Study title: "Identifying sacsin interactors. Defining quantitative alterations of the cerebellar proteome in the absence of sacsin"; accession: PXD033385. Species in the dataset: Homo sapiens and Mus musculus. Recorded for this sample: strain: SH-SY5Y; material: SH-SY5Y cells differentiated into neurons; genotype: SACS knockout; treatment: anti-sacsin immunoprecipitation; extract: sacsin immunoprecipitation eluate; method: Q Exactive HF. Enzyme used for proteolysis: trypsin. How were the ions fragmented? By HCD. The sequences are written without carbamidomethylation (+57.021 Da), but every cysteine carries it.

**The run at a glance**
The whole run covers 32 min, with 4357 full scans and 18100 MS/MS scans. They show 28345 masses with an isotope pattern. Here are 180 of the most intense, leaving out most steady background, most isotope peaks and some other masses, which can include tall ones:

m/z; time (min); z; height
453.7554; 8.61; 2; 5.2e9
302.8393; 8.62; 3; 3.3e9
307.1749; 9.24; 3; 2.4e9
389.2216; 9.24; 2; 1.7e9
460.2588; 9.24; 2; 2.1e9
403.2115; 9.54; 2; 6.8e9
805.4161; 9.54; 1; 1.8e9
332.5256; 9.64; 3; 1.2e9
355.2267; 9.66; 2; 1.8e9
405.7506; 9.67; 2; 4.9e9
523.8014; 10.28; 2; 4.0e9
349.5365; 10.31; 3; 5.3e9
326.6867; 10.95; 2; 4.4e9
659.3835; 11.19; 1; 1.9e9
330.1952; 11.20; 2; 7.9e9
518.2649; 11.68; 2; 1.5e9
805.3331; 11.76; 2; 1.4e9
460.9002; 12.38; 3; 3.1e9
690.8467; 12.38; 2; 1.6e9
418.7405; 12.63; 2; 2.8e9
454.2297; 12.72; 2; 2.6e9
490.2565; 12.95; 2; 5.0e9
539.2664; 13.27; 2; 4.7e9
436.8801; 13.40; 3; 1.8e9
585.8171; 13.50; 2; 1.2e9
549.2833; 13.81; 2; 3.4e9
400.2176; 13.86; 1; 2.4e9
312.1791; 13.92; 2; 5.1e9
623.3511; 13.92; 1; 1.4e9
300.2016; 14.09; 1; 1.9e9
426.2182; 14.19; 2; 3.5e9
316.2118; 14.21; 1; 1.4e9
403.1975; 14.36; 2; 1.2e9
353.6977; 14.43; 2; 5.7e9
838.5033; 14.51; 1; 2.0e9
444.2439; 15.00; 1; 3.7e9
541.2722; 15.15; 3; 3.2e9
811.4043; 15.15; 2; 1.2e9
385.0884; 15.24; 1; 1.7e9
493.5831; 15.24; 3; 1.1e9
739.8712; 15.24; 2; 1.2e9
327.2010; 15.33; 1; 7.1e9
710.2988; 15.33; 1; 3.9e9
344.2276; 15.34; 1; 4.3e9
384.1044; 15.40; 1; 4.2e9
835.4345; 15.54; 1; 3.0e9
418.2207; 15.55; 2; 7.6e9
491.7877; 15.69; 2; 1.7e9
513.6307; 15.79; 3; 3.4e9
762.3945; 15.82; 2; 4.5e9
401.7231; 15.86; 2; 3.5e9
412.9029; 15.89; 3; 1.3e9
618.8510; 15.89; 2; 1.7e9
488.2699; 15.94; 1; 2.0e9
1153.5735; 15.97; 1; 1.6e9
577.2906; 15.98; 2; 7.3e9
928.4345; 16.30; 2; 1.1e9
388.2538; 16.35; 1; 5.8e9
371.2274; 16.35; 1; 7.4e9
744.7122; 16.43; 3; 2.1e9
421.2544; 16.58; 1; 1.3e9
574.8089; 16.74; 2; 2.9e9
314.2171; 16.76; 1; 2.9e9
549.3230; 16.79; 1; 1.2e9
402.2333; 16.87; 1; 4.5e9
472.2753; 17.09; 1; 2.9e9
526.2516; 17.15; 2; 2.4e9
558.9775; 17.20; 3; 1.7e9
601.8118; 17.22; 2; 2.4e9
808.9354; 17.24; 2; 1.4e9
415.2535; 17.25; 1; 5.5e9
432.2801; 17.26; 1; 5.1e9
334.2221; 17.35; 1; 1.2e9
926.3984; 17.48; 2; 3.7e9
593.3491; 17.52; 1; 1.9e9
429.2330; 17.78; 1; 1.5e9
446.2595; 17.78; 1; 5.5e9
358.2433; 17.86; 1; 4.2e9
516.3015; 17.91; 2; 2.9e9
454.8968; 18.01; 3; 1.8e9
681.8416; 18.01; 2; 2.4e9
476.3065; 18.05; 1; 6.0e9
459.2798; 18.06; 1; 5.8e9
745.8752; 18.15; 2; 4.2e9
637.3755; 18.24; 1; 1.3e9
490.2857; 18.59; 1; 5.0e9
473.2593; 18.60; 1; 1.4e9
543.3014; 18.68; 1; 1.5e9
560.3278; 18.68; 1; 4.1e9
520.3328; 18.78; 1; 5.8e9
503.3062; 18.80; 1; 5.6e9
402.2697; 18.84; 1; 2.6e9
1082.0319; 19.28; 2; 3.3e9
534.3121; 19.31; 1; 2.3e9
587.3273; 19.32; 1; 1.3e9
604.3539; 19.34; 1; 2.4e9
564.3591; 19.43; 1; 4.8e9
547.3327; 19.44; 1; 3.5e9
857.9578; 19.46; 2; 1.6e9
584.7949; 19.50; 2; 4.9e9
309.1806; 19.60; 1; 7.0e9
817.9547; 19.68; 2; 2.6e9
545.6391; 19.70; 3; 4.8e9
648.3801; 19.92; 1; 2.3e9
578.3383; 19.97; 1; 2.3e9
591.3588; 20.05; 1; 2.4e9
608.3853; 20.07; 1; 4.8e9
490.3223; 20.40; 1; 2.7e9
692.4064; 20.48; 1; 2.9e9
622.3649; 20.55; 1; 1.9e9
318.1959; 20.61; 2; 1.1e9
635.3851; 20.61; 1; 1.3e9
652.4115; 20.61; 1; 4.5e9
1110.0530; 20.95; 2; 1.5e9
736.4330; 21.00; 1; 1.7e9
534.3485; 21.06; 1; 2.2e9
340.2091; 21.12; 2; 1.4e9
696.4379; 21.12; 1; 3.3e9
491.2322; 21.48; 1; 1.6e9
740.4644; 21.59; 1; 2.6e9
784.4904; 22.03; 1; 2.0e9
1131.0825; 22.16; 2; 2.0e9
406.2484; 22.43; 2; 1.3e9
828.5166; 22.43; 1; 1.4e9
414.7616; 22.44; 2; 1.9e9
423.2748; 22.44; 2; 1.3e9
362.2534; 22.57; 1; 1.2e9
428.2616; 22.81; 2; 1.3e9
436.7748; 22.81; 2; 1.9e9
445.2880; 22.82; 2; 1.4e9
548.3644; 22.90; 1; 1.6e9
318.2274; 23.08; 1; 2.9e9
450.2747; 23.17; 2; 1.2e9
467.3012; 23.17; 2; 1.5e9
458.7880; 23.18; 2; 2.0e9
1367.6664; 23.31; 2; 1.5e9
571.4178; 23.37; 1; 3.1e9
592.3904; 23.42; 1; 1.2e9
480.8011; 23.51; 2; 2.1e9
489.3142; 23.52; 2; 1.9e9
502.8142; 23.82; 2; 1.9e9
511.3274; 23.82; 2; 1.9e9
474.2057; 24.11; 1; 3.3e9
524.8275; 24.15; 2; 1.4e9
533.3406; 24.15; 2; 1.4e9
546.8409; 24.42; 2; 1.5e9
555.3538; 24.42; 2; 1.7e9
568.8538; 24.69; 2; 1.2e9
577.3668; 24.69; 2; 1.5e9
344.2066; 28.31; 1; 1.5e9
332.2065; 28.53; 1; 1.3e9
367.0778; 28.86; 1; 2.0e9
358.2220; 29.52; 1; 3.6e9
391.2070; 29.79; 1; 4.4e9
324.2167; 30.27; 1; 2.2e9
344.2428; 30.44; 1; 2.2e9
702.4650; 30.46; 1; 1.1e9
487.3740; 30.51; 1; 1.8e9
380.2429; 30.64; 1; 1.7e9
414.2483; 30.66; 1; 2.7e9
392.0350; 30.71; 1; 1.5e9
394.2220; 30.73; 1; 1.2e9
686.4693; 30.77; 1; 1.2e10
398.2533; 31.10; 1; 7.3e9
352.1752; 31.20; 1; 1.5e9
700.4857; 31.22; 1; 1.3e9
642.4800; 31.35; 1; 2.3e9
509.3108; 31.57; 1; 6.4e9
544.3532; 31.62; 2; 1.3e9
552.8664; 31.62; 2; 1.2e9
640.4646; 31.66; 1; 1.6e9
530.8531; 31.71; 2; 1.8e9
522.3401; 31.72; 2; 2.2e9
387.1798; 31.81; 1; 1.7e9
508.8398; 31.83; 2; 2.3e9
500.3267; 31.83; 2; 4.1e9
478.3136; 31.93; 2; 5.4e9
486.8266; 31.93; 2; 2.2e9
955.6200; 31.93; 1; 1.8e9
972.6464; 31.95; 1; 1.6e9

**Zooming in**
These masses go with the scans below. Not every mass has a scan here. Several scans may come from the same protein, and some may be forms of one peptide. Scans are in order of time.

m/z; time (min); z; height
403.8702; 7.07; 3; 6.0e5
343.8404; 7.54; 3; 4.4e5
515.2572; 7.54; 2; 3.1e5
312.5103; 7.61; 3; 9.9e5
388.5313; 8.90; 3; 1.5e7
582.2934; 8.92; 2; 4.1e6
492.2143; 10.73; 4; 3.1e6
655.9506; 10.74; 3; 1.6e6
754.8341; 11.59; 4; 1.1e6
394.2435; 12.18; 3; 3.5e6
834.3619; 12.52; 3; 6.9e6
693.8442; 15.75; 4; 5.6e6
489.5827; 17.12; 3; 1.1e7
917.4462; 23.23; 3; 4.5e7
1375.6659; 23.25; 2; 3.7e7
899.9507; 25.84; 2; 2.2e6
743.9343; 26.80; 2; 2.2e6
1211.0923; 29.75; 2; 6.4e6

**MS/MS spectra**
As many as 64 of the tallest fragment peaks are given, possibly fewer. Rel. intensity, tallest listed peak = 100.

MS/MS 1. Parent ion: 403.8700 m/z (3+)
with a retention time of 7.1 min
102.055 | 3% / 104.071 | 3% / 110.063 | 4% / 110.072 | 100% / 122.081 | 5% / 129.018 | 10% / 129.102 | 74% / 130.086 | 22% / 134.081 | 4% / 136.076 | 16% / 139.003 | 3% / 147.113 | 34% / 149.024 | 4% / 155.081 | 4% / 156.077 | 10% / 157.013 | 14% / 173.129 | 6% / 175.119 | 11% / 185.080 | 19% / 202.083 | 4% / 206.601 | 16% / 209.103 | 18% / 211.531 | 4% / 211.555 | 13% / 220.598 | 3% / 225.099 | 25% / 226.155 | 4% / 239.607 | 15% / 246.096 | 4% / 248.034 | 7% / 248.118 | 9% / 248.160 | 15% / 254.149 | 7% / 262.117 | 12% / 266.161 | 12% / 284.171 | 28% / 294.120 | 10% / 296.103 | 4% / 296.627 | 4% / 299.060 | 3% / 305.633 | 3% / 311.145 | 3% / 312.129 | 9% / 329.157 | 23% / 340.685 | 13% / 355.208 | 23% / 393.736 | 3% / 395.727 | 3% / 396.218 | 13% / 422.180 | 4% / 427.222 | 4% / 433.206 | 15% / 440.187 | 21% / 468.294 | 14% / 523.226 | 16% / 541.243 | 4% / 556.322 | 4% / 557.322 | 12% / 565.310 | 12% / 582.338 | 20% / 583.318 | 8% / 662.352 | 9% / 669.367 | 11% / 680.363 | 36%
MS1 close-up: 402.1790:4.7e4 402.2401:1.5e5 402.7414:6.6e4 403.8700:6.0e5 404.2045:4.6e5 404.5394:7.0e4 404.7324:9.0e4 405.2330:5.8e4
ID: HSSQTSNLAHK
Confidence: almost certain, 99%
From: Cyclin-T1 (CCNT1, O60563)
Peak annotations: 147.113 y1, 284.171 y2, 355.208 y3, 468.294 y4, 582.338 y5, 669.367 y6, 225.099 b2, 312.129 b3, 440.187 b4, 220.598 b4^2+, 541.243 b5, 129.102 y1-H2O, 130.086 y1-NH3, 266.161 y2-H2O, 565.310 y5-NH3, 294.120 b3-H2O, 422.180 b4-H2O, 523.226 b5-H2O, 262.117 b5-H2O^2+, 305.633 b6-H2O^2+, 202.083 SN internal, 209.103 AH internal, 110.072 H immonium

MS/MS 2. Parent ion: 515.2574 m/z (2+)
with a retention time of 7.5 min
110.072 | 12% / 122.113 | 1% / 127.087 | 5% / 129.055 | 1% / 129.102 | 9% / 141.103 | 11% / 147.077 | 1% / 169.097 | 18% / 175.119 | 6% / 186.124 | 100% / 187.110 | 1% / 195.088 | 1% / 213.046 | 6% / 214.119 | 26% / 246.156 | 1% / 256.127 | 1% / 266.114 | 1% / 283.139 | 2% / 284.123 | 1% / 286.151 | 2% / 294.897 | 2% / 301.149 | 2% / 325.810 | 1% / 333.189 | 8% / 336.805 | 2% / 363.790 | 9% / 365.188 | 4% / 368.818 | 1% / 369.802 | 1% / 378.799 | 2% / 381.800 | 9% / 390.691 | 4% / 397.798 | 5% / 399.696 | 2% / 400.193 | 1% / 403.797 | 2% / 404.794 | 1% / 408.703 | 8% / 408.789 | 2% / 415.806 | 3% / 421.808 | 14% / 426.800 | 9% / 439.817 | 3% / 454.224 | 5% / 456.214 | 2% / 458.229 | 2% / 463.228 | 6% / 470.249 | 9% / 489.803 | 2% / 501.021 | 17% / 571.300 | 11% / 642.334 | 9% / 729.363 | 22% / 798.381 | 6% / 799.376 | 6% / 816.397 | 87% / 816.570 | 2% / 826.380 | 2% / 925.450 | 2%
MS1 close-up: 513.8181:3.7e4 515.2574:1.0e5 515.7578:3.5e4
ID: NVSSATHSAR
Confidence: almost certain, 99%
From: Centrosomal protein of 131 kDa (CEP131, Q9UPN4)
Peak annotations: 175.119 y1, 246.156 y2, 333.189 y3, 470.249 y4, 571.300 y5, 286.151 y5^2+, 642.334 y6, 729.363 y7, 365.188 y7^2+, 816.397 y8, 408.703 y8^2+, 458.229 y9^2+, 214.119 b2, 301.149 b3, 798.381 y8-H2O, 799.376 y8-NH3, 399.696 y8-H2O^2+, 400.193 y8-NH3^2+, 283.139 b3-H2O, 284.123 b3-NH3, 186.124 a2, 169.097 VS-H2O internal, 187.110 VS internal, 110.072 H immonium

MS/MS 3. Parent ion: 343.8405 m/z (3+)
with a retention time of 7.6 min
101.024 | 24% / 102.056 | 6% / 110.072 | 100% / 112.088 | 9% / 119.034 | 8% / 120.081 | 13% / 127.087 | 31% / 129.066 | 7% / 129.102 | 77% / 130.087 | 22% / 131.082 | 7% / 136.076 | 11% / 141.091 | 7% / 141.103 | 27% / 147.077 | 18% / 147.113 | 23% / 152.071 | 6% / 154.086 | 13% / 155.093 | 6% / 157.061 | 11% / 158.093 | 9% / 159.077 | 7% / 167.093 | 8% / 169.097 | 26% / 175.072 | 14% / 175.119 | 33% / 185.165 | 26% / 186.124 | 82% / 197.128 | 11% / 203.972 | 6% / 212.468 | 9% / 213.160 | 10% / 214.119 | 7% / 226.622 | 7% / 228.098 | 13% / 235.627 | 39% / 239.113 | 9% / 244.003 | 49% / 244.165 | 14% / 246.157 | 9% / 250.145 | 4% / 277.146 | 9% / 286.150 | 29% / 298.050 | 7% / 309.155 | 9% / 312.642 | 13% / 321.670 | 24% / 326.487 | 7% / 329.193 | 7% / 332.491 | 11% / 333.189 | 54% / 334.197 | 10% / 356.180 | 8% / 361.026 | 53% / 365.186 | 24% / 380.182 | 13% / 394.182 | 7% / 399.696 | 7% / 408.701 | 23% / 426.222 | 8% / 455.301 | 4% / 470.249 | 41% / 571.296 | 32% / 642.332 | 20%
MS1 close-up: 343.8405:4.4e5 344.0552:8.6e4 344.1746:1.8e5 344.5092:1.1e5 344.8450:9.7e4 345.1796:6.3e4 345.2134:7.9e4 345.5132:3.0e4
The same neutral mass as scan 2, at another charge and at about the same time. The peaks in common include scan 2's y2, y3, y4, y5, y5^2+, y6, y7^2+ and y8^2+.
ID: NVSSATHSAR
Confidence: almost certain, 99%
From: Centrosomal protein of 131 kDa (CEP131, Q9UPN4)
Peak annotations: 175.119 y1, 246.157 y2, 333.189 y3, 470.249 y4, 235.627 y4^2+, 571.296 y5, 286.150 y5^2+, 642.332 y6, 321.670 y6^2+, 365.186 y7^2+, 408.701 y8^2+, 214.119 b2, 158.093 y1-NH3, 226.622 y4-H2O^2+, 277.146 y5-H2O^2+, 356.180 y7-H2O^2+, 399.696 y8-H2O^2+, 186.124 a2, 131.082 SA-CO internal, 147.077 SS-CO internal, 157.061 SS-H2O internal, 159.077 SA internal, 175.072 SS internal, 239.113 TH internal, 110.072 H immonium, 112.088 R-NH3 immonium

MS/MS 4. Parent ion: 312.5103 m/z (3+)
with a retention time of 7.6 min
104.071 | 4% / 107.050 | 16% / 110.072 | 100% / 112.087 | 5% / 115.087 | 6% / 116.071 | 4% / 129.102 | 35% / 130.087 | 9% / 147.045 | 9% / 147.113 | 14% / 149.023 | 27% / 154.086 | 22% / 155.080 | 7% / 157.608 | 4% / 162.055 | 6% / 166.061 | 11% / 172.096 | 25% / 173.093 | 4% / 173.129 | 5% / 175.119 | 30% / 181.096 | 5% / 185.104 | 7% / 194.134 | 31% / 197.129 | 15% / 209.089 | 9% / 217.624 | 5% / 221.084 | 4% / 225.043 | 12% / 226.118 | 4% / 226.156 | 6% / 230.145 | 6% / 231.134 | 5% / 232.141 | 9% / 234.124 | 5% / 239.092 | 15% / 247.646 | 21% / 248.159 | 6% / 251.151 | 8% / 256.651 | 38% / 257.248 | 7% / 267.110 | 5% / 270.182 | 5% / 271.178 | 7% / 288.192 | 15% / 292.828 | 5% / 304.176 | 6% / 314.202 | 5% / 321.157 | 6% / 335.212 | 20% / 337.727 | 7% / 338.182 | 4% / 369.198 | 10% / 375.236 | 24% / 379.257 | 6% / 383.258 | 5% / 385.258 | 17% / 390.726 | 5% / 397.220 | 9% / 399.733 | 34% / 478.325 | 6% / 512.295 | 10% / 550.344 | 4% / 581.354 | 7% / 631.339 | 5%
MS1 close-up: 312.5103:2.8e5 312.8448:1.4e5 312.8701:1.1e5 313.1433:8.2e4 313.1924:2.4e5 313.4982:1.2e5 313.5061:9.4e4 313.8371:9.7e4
ID: HEAGRPLR
Confidence: almost certain, 98%
From: Isoform 2 of Phosphatidylinositol N-acetylglucosaminyltransferase subunit Q (PIGQ, Q9BRB3-2)
Peak annotations: 175.119 y1, 385.258 y3, 335.212 y6^2+, 399.733 y7^2+, 267.110 b2, 581.354 y5-NH3, 390.726 y7-H2O^2+, 110.072 H immonium, 112.087 R-NH3 immonium

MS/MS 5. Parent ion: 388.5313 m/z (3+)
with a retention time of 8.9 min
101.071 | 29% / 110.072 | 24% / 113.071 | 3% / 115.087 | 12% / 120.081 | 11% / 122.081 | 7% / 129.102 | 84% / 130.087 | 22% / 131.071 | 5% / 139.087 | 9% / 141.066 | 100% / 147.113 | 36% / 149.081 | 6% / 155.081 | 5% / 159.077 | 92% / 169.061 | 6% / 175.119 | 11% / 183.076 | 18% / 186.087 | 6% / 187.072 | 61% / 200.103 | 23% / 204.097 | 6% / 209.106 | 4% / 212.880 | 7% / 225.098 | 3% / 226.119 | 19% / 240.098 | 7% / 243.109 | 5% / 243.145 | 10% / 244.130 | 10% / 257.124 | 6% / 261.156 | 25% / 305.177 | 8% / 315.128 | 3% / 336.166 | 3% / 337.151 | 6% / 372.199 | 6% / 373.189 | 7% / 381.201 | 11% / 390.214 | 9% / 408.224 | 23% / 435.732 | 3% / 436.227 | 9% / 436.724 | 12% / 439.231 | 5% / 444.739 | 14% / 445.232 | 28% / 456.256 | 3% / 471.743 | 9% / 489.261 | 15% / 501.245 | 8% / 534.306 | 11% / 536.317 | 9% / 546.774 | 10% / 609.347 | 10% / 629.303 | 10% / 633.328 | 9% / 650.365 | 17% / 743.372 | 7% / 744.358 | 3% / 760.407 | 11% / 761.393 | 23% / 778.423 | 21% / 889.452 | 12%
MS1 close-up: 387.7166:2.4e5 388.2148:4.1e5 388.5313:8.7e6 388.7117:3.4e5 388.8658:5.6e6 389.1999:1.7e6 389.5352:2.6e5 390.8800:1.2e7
ID: ADAQQNKFNK
Confidence: almost certain, 99%
From: Immunoglobulin G-binding protein A (spa, P38507, Staphylococcus aureus), a common contaminant
Peak annotations: 147.113 y1, 261.156 y2, 408.224 y3, 536.317 y4, 650.365 y5, 778.423 y6, 489.261 y8^2+, 546.774 y9^2+, 187.072 b2, 129.102 y1-H2O, 130.087 y1-NH3, 243.145 y2-H2O, 244.130 y2-NH3, 390.214 y3-H2O, 633.328 y5-NH3, 761.393 y6-NH3, 381.201 y6-NH3^2+, 889.452 y7-NH3, 445.232 y7-NH3^2+, 169.061 b2-H2O, 240.098 b3-H2O, 159.077 a2, 200.103 AQ internal, 243.109 QN internal, 257.124 QQ internal, 315.128 DAQ internal, 101.071 Q immonium, 120.081 F immonium

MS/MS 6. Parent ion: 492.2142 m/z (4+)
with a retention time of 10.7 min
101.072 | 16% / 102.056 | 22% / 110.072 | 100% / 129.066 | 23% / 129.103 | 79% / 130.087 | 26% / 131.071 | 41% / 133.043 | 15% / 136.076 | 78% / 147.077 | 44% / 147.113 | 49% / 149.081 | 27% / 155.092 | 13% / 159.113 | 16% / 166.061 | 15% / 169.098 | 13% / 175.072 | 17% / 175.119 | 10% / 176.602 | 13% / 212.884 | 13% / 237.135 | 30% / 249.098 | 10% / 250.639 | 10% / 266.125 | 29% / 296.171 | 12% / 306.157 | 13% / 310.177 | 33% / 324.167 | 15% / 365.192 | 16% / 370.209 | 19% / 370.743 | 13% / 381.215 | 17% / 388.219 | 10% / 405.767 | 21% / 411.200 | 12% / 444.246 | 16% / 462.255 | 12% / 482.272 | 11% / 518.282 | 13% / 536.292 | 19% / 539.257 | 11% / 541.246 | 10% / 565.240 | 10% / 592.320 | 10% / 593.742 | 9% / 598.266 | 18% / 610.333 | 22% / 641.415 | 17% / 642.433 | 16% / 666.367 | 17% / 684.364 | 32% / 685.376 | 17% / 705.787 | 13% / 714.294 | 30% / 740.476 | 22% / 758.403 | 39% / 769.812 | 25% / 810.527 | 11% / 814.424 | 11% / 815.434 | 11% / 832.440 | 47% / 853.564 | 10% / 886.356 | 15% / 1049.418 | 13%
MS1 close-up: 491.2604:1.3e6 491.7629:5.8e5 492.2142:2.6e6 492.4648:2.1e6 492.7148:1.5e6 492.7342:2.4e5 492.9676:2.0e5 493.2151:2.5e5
ID: SSVHQPGSHYCQGCAYK
Confidence: almost certain, 99%
From: Cysteine-rich PDZ-binding protein (CRIPT, Q9P021)
Peak annotations: 147.113 y1, 310.177 y2, 381.215 y3, 541.246 y4, 598.266 y5, 886.356 y7, 1049.418 y8, 593.742 y9^2+, 714.294 y12^2+, 175.072 b2, 411.200 b4, 539.257 b5, 129.103 y1-H2O, 130.087 y1-NH3, 705.787 y12-NH3^2+, 769.812 y13-NH3^2+, 147.077 a2, 306.157 SVH-H2O internal, 324.167 SVH internal, 365.192 VHQ internal, 101.072 Q immonium, 110.072 H immonium, 133.043 C(cam) immonium, 136.076 Y immonium

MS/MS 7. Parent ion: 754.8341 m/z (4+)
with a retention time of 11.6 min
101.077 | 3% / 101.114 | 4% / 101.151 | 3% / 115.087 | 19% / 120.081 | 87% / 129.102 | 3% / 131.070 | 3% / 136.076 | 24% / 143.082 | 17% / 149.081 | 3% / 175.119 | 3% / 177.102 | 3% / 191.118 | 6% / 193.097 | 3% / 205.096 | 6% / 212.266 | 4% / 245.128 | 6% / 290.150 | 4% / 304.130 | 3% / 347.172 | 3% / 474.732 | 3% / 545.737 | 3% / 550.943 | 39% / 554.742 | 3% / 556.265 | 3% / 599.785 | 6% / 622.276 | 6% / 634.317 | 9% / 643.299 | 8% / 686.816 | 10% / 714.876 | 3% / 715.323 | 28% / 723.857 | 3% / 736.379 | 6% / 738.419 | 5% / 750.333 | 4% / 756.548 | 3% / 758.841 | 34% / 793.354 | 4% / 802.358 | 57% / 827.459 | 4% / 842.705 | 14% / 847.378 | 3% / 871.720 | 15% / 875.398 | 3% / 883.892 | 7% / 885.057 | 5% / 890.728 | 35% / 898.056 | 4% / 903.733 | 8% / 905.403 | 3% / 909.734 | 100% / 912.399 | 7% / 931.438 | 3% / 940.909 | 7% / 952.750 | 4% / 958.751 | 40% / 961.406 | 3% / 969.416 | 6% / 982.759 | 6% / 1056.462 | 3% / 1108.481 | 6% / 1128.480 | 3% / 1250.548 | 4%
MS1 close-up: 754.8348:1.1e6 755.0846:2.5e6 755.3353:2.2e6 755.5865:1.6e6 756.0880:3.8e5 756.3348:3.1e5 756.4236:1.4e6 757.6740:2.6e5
ID: AAFGGSGGRGSSSGGGYSSGSSSYGSGGRQSGSR
Confidence: almost certain, 99%
From: Keratin, type II cytoskeletal 2 epidermal (KRT2, P35908) (or a close relative), a common contaminant
Peak annotations: 175.119 y1, 474.732 y10^2+, 556.265 y11^2+, 599.785 y12^2+, 643.299 y13^2+, 686.816 y14^2+, 715.323 y15^2+, 758.841 y16^2+, 802.358 y17^2+, 883.892 y18^2+, 912.399 y19^2+, 940.909 y20^2+, 969.416 y21^2+, 1056.462 y23^2+, 1128.480 y25^2+, 842.705 y28^3+, 871.720 y29^3+, 890.728 y30^3+, 909.734 y31^3+, 958.751 y32^3+, 143.082 b2, 290.150 b3, 347.172 b4, 1250.548 b16, 245.128 y2-NH3, 931.438 y10-NH3, 793.354 y17-H2O^2+, 115.087 a2, 750.333 parent-H2O^4+, 177.102 FG-CO internal, 205.096 FG internal, 120.081 F immonium, 136.076 Y immonium

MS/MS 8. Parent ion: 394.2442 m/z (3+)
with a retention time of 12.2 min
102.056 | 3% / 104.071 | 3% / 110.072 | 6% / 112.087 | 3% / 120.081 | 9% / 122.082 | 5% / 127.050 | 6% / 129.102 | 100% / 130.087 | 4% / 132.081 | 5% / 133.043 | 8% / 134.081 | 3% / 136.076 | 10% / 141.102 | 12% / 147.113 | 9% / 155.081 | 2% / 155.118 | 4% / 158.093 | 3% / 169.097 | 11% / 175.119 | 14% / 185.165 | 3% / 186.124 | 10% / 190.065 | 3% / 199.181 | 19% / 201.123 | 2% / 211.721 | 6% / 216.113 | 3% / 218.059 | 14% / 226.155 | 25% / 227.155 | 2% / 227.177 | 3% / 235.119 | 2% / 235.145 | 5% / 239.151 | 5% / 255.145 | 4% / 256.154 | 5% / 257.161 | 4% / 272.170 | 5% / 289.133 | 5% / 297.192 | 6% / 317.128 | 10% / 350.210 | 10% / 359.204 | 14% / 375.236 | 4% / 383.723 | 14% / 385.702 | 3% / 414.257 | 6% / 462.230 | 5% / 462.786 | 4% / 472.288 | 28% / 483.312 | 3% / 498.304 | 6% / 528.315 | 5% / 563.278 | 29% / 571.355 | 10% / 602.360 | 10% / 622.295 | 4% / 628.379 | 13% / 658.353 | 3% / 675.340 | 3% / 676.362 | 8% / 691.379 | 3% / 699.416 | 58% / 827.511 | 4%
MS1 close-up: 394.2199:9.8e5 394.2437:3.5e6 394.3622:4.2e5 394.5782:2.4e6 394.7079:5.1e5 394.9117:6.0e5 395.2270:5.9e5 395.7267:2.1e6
ID: GKAPKPGGLSLR
Confidence: almost certain, 99%
From: Carbohydrate sulfotransferase 14 (CHST14, Q8NCH0)
Peak annotations: 175.119 y1, 375.236 y3, 602.360 y6, 699.416 y7, 350.210 y7^2+, 827.511 y8, 414.257 y8^2+, 462.786 y9^2+, 498.304 y10^2+, 186.124 b2, 257.161 b3, 158.093 y1-NH3, 528.315 y5-NH3, 169.097 b2-NH3, 239.151 b3-H2O, 120.081 b3-H2O^2+, 297.192 KAP internal, 112.087 R-NH3 immonium

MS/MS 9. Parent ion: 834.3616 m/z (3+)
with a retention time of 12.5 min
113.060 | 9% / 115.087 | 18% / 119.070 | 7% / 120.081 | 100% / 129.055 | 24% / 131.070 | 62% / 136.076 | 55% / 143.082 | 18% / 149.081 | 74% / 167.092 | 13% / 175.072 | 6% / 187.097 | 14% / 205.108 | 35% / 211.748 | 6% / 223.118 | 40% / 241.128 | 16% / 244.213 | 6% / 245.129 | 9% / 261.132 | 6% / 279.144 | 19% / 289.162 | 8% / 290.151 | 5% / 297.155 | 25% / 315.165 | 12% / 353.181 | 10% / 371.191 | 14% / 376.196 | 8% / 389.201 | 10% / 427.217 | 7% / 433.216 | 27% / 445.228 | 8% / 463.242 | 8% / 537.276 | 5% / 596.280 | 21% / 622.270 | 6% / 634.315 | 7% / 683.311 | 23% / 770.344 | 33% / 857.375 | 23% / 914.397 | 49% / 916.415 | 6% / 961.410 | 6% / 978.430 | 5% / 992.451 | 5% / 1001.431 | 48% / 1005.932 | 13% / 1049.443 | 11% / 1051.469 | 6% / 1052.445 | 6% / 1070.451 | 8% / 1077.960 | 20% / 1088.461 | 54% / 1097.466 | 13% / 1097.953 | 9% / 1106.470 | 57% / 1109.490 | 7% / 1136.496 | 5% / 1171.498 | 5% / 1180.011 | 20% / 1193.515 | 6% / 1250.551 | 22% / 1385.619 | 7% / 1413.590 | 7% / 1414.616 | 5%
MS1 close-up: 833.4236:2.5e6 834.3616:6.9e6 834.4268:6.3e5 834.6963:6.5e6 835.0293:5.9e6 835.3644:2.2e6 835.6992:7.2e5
Compared with scan 7, this peptide measures about 515.24 Da lighter. The peaks in common include that scan's b2, b3 and b16.
ID: AAFGGSGGRGSSSGGGYSSGSSSYGSGGR
Confidence: almost certain, 99%
From: Keratin, type II cytoskeletal 2 epidermal (KRT2, P35908) (or a close relative), a common contaminant
Peak annotations: 289.162 y3, 376.196 y4, 433.216 y5, 596.280 y6, 683.311 y7, 770.344 y8, 857.375 y9, 914.397 y10, 1001.431 y11, 1088.461 y12, 1005.932 y23^2+, 1049.443 y24^2+, 1077.960 y25^2+, 1106.470 y26^2+, 1180.011 y27^2+, 143.082 b2, 290.151 b3, 992.451 b12, 1136.496 b14, 1193.515 b15, 1250.551 b16, 1070.451 y12-H2O, 1097.466 y26-H2O^2+, 1171.498 y27-NH3^2+, 1097.953 b26-H2O^2+, 115.087 a2, 175.072 SS internal, 120.081 F immonium, 136.076 Y immonium

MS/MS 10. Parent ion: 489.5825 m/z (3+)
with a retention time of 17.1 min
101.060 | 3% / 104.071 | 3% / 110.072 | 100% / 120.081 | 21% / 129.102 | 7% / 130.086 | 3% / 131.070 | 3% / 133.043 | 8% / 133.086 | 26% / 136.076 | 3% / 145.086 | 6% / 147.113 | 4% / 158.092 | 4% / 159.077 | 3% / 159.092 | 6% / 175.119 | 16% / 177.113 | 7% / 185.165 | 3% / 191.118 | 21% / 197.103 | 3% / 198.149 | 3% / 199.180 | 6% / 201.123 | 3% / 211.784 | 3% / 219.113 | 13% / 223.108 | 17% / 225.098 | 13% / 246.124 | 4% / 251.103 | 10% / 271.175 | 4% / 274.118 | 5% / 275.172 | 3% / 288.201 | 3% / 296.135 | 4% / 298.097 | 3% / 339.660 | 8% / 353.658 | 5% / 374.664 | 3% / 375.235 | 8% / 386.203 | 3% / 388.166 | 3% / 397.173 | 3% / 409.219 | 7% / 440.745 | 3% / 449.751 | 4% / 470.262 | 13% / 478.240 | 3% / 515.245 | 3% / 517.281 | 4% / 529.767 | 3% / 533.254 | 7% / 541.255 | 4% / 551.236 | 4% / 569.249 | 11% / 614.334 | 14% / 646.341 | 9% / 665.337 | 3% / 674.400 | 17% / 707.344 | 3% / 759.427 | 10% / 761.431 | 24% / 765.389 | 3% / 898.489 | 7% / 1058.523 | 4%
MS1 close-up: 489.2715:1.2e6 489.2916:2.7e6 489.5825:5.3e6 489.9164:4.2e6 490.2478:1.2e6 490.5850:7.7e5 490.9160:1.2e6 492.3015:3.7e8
ID: HSALCHSWLSLR
Confidence: almost certain, 99%
From: Nucleotidyltransferase MB21D2 (MB21D2, Q8IYB1)
Peak annotations: 175.119 y1, 288.201 y2, 375.235 y3, 674.400 y5, 761.431 y6, 898.489 y7, 449.751 y7^2+, 1058.523 y8, 529.767 y8^2+, 665.337 y11^2+, 225.098 b2, 296.135 b3, 409.219 b4, 569.249 b5, 353.658 b6^2+, 397.173 b7^2+, 158.092 y1-NH3, 271.175 y2-NH3, 440.745 y7-H2O^2+, 551.236 b5-H2O, 388.166 b7-H2O^2+, 197.103 a2, 541.255 a5, 159.077 SA internal, 201.123 LS internal, 246.124 SW-CO internal, 274.118 SW internal, 298.097 CH internal, 110.072 H immonium, 133.043 C(cam) immonium, 159.092 W immonium

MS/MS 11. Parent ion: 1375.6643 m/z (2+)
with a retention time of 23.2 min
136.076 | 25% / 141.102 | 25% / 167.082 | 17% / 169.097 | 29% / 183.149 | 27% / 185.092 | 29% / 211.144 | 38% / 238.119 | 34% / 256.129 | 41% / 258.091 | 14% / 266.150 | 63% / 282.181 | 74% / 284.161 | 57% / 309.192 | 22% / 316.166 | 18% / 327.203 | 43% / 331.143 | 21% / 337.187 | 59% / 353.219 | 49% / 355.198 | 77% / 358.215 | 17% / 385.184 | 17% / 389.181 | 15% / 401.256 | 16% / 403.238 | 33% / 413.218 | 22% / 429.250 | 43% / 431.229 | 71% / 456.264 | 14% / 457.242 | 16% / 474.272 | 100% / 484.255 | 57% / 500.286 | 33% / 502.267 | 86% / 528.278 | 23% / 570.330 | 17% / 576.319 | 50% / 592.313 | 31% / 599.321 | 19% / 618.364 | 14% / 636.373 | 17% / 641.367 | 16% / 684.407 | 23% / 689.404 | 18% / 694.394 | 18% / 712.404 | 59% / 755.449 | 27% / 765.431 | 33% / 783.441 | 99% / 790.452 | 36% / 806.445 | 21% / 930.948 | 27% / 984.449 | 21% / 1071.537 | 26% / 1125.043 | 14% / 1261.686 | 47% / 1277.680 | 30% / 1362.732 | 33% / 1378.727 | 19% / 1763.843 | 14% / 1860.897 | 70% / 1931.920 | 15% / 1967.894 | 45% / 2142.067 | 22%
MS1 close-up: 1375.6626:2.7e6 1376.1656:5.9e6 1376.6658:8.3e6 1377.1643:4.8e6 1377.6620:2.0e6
ID: APSVFPLAP[Oxidation]CCGDTPSSTVTLGCLVK
Confidence: less likely, 30%
Competing matches: APSVFPLAPCCGDTP[Oxidation]SSTVTLGCLVK - less likely, 5%; other - more likely than not, 65%
Peak annotations for the first candidate: 576.319 y5, 689.404 y6, 790.452 y7, 1261.686 y12, 1362.732 y13, 1967.894 y18, 984.449 y18^2+, 1125.043 y21^2+, 169.097 b2, 256.129 b3, 355.198 b4, 502.267 b5, 599.321 b6, 712.404 b7, 783.441 b8, 238.119 b3-H2O, 337.187 b4-H2O, 484.255 b5-H2O, 694.394 b7-H2O, 765.431 b8-H2O, 141.102 a2, 327.203 a4, 474.272 a5, 684.407 a7, 755.449 a8, 167.082 PS-H2O internal, 183.149 PL-CO internal, 185.092 PS internal, 211.144 PL internal, 266.150 PSV-H2O internal, 282.181 PLA internal, 284.161 PSV internal, 331.143 LGC internal, 358.215 FPL internal, 429.250 FPLA internal, 431.229 PSVF internal, 641.367 PSVFPL internal

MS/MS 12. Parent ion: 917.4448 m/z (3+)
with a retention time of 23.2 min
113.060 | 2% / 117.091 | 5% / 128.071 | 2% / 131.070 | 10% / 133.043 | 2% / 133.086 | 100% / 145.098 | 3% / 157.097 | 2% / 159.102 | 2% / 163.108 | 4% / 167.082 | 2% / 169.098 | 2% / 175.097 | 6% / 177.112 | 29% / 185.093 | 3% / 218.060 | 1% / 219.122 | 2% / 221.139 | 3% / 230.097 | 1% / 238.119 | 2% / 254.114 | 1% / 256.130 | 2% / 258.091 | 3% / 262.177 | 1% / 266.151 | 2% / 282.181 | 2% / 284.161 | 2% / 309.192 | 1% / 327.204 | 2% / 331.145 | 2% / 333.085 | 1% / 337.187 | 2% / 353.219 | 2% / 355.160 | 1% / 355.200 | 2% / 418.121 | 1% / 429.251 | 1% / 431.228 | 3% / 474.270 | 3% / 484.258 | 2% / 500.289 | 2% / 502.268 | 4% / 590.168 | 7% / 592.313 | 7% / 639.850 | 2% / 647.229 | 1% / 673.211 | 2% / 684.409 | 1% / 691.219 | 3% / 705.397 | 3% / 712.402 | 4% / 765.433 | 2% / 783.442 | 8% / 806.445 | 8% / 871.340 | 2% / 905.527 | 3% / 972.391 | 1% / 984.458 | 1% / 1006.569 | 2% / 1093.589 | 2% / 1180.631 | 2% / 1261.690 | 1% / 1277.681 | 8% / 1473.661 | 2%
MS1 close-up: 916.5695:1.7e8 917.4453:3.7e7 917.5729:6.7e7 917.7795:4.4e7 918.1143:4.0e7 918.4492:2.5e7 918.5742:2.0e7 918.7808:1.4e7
ID: no peptide assigned

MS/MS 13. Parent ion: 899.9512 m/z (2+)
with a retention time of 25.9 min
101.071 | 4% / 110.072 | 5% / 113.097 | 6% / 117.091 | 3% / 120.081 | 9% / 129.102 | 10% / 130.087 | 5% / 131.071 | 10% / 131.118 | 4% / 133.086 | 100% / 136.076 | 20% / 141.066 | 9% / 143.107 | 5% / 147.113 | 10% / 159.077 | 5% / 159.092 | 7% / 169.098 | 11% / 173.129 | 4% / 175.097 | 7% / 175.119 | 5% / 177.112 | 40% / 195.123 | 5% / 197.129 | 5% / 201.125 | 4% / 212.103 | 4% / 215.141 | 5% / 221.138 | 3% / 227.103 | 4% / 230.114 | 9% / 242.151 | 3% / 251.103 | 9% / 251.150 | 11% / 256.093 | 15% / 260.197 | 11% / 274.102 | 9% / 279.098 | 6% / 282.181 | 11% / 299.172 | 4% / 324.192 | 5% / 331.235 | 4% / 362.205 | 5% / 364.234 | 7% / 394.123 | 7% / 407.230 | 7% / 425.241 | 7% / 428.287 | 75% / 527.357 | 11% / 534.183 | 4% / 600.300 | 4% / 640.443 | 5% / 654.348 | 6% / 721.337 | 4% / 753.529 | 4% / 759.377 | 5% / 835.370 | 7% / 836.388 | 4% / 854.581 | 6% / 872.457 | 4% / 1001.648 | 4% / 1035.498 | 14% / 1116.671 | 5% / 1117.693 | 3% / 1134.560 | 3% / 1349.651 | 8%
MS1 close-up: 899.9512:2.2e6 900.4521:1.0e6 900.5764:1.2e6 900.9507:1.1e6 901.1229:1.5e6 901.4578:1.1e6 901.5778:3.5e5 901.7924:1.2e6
ID: GTDYDMDFTLLVPALK
Confidence: almost certain, 99%
From: Nucleotidyltransferase MB21D2 (MB21D2, Q8IYB1)
Peak annotations: 147.113 y1, 260.197 y2, 331.235 y3, 428.287 y4, 527.357 y5, 640.443 y6, 753.529 y7, 854.581 y8, 1001.648 y9, 1116.671 y10, 159.077 b2, 274.102 b3, 129.102 y1-H2O, 130.087 y1-NH3, 141.066 b2-H2O, 256.093 b3-H2O, 534.183 b5-H2O, 282.181 PAL internal, 394.123 DYD internal, 120.081 F immonium, 136.076 Y immonium

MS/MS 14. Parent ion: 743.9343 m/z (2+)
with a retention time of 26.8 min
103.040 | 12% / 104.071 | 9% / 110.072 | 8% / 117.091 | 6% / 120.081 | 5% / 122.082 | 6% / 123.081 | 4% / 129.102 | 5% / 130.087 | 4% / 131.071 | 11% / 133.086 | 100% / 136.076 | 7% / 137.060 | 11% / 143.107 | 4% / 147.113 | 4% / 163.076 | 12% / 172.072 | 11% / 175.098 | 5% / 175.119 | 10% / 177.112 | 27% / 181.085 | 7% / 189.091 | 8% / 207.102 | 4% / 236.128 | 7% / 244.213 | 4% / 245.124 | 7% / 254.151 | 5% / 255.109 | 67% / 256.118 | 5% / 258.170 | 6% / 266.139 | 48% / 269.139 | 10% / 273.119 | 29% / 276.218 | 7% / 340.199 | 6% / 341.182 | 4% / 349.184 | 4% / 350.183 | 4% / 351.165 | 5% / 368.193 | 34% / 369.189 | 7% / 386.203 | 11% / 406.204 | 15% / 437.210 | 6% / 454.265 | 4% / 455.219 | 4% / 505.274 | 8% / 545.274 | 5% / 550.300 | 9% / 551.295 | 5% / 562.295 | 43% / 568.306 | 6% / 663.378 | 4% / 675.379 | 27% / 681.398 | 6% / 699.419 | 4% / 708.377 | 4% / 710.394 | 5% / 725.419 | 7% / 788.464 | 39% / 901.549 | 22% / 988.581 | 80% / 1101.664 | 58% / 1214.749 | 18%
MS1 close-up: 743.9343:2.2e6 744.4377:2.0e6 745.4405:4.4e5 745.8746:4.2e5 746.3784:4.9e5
ID: NGTIISIILGVGSSR
Confidence: almost certain, 99%
From: Nucleotidyltransferase MB21D2 (MB21D2, Q8IYB1)
Peak annotations: 175.119 y1, 349.184 y3, 406.204 y4, 505.274 y5, 562.295 y6, 675.379 y7, 788.464 y8, 901.549 y9, 988.581 y10, 1101.664 y11, 1214.749 y12, 172.072 b2, 273.119 b3, 386.203 b4, 545.274 y6-NH3, 255.109 b3-H2O, 368.193 b4-H2O, 568.306 b6-H2O, 681.398 b7-H2O, 245.124 a3

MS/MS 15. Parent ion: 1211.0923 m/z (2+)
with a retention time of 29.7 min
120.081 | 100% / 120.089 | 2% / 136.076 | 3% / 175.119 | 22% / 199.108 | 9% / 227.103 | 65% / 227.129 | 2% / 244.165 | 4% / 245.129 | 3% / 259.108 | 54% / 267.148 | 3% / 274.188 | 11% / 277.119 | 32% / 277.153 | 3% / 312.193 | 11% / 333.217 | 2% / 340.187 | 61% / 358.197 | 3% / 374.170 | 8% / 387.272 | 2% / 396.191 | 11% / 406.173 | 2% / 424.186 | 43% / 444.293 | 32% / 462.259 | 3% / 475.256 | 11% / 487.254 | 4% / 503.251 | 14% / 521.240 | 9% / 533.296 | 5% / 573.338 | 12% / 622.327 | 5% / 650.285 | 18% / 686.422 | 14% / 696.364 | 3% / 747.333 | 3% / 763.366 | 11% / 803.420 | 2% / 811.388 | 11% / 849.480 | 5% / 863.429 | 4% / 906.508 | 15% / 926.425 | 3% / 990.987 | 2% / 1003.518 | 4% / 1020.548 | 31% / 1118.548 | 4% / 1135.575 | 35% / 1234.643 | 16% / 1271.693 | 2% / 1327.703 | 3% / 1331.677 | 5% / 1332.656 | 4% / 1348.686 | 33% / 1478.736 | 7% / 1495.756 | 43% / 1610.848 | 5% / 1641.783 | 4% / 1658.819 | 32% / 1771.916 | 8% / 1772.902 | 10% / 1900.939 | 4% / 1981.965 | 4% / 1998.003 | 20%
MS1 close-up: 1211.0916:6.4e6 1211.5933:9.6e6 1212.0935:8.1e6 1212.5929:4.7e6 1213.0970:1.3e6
ID: [Acetyl]-SFFPELYFNVDNGYLEGLVR
Confidence: almost certain, 99%
From: V-type proton ATPase subunit d 1 (ATP6V0D1, P61421)
Peak annotations: 175.119 y1, 274.188 y2, 387.272 y3, 444.293 y4, 573.338 y5, 686.422 y6, 849.480 y7, 906.508 y8, 1020.548 y9, 1135.575 y10, 1234.643 y11, 1348.686 y12, 1495.756 y13, 1658.819 y14, 1771.916 y15, 1900.939 y16, 1998.003 y17, 277.119 b2, 424.186 b3, 521.240 b4, 650.285 b5, 763.366 b6, 926.425 b7, 1003.518 y9-NH3, 1118.548 y10-NH3, 1478.736 y13-NH3, 1641.783 y14-NH3, 990.987 y17-NH3^2+, 259.108 b2-H2O, 406.173 b3-H2O, 396.191 a3, 199.108 PE-CO internal, 227.103 PE internal, 245.129 FP internal, 277.153 LY internal, 340.187 PEL internal, 374.170 FPE internal, 487.254 FPEL internal, 503.251 PELY internal, 120.081 F immonium, 136.076 Y immonium

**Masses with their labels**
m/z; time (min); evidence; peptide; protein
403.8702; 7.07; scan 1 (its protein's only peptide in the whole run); HSSQTSNLAHK; CCNT1 (rests on one peptide)
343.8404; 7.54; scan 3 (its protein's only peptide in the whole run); NVSSATHSAR; CEP131 (rests on one peptide)
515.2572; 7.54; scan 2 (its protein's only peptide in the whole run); NVSSATHSAR; CEP131 (rests on one peptide)
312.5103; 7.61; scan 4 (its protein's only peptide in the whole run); HEAGRPLR; PIGQ (rests on one peptide)
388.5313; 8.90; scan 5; ADAQQNKFNK; spa of Staphylococcus aureus, a contaminant
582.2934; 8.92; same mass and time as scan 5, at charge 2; ADAQQNKFNK; spa of Staphylococcus aureus, a contaminant
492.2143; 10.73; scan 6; SSVHQPGSHYCQGCAYK; CRIPT
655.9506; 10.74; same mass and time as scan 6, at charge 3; SSVHQPGSHYCQGCAYK; CRIPT
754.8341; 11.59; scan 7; AAFGGSGGRGSSSGGGYSSGSSSYGSGGRQSGSR; KRT2 (or a close relative), a contaminant
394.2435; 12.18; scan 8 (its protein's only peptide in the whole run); GKAPKPGGLSLR; CHST14 (rests on one peptide)
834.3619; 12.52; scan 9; AAFGGSGGRGSSSGGGYSSGSSSYGSGGR; KRT2 (or a close relative), a contaminant
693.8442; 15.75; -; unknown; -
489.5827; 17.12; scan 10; HSALCHSWLSLR; MB21D2
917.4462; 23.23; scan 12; unknown; -
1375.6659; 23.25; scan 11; APSVFPLAP[Oxidation]CCGDTPSSTVTLGCLVK (only a guess); -
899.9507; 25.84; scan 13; GTDYDMDFTLLVPALK; MB21D2
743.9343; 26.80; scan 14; NGTIISIILGVGSSR; MB21D2
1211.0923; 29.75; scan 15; [Acetyl]-SFFPELYFNVDNGYLEGLVR; ATP6V0D1

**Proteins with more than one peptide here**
- Scans 7 and 9: 2 peptides of Keratin, type II cytoskeletal 2 epidermal (KRT2, P35908), a common contaminant. These scans cover residues 516-549 of its 639 residues.
- Scans 10, 13 and 14: 3 peptides of Nucleotidyltransferase MB21D2 (MB21D2, Q8IYB1). These scans cover residues 111-126, 140-151 and 216-230 of its 491 residues.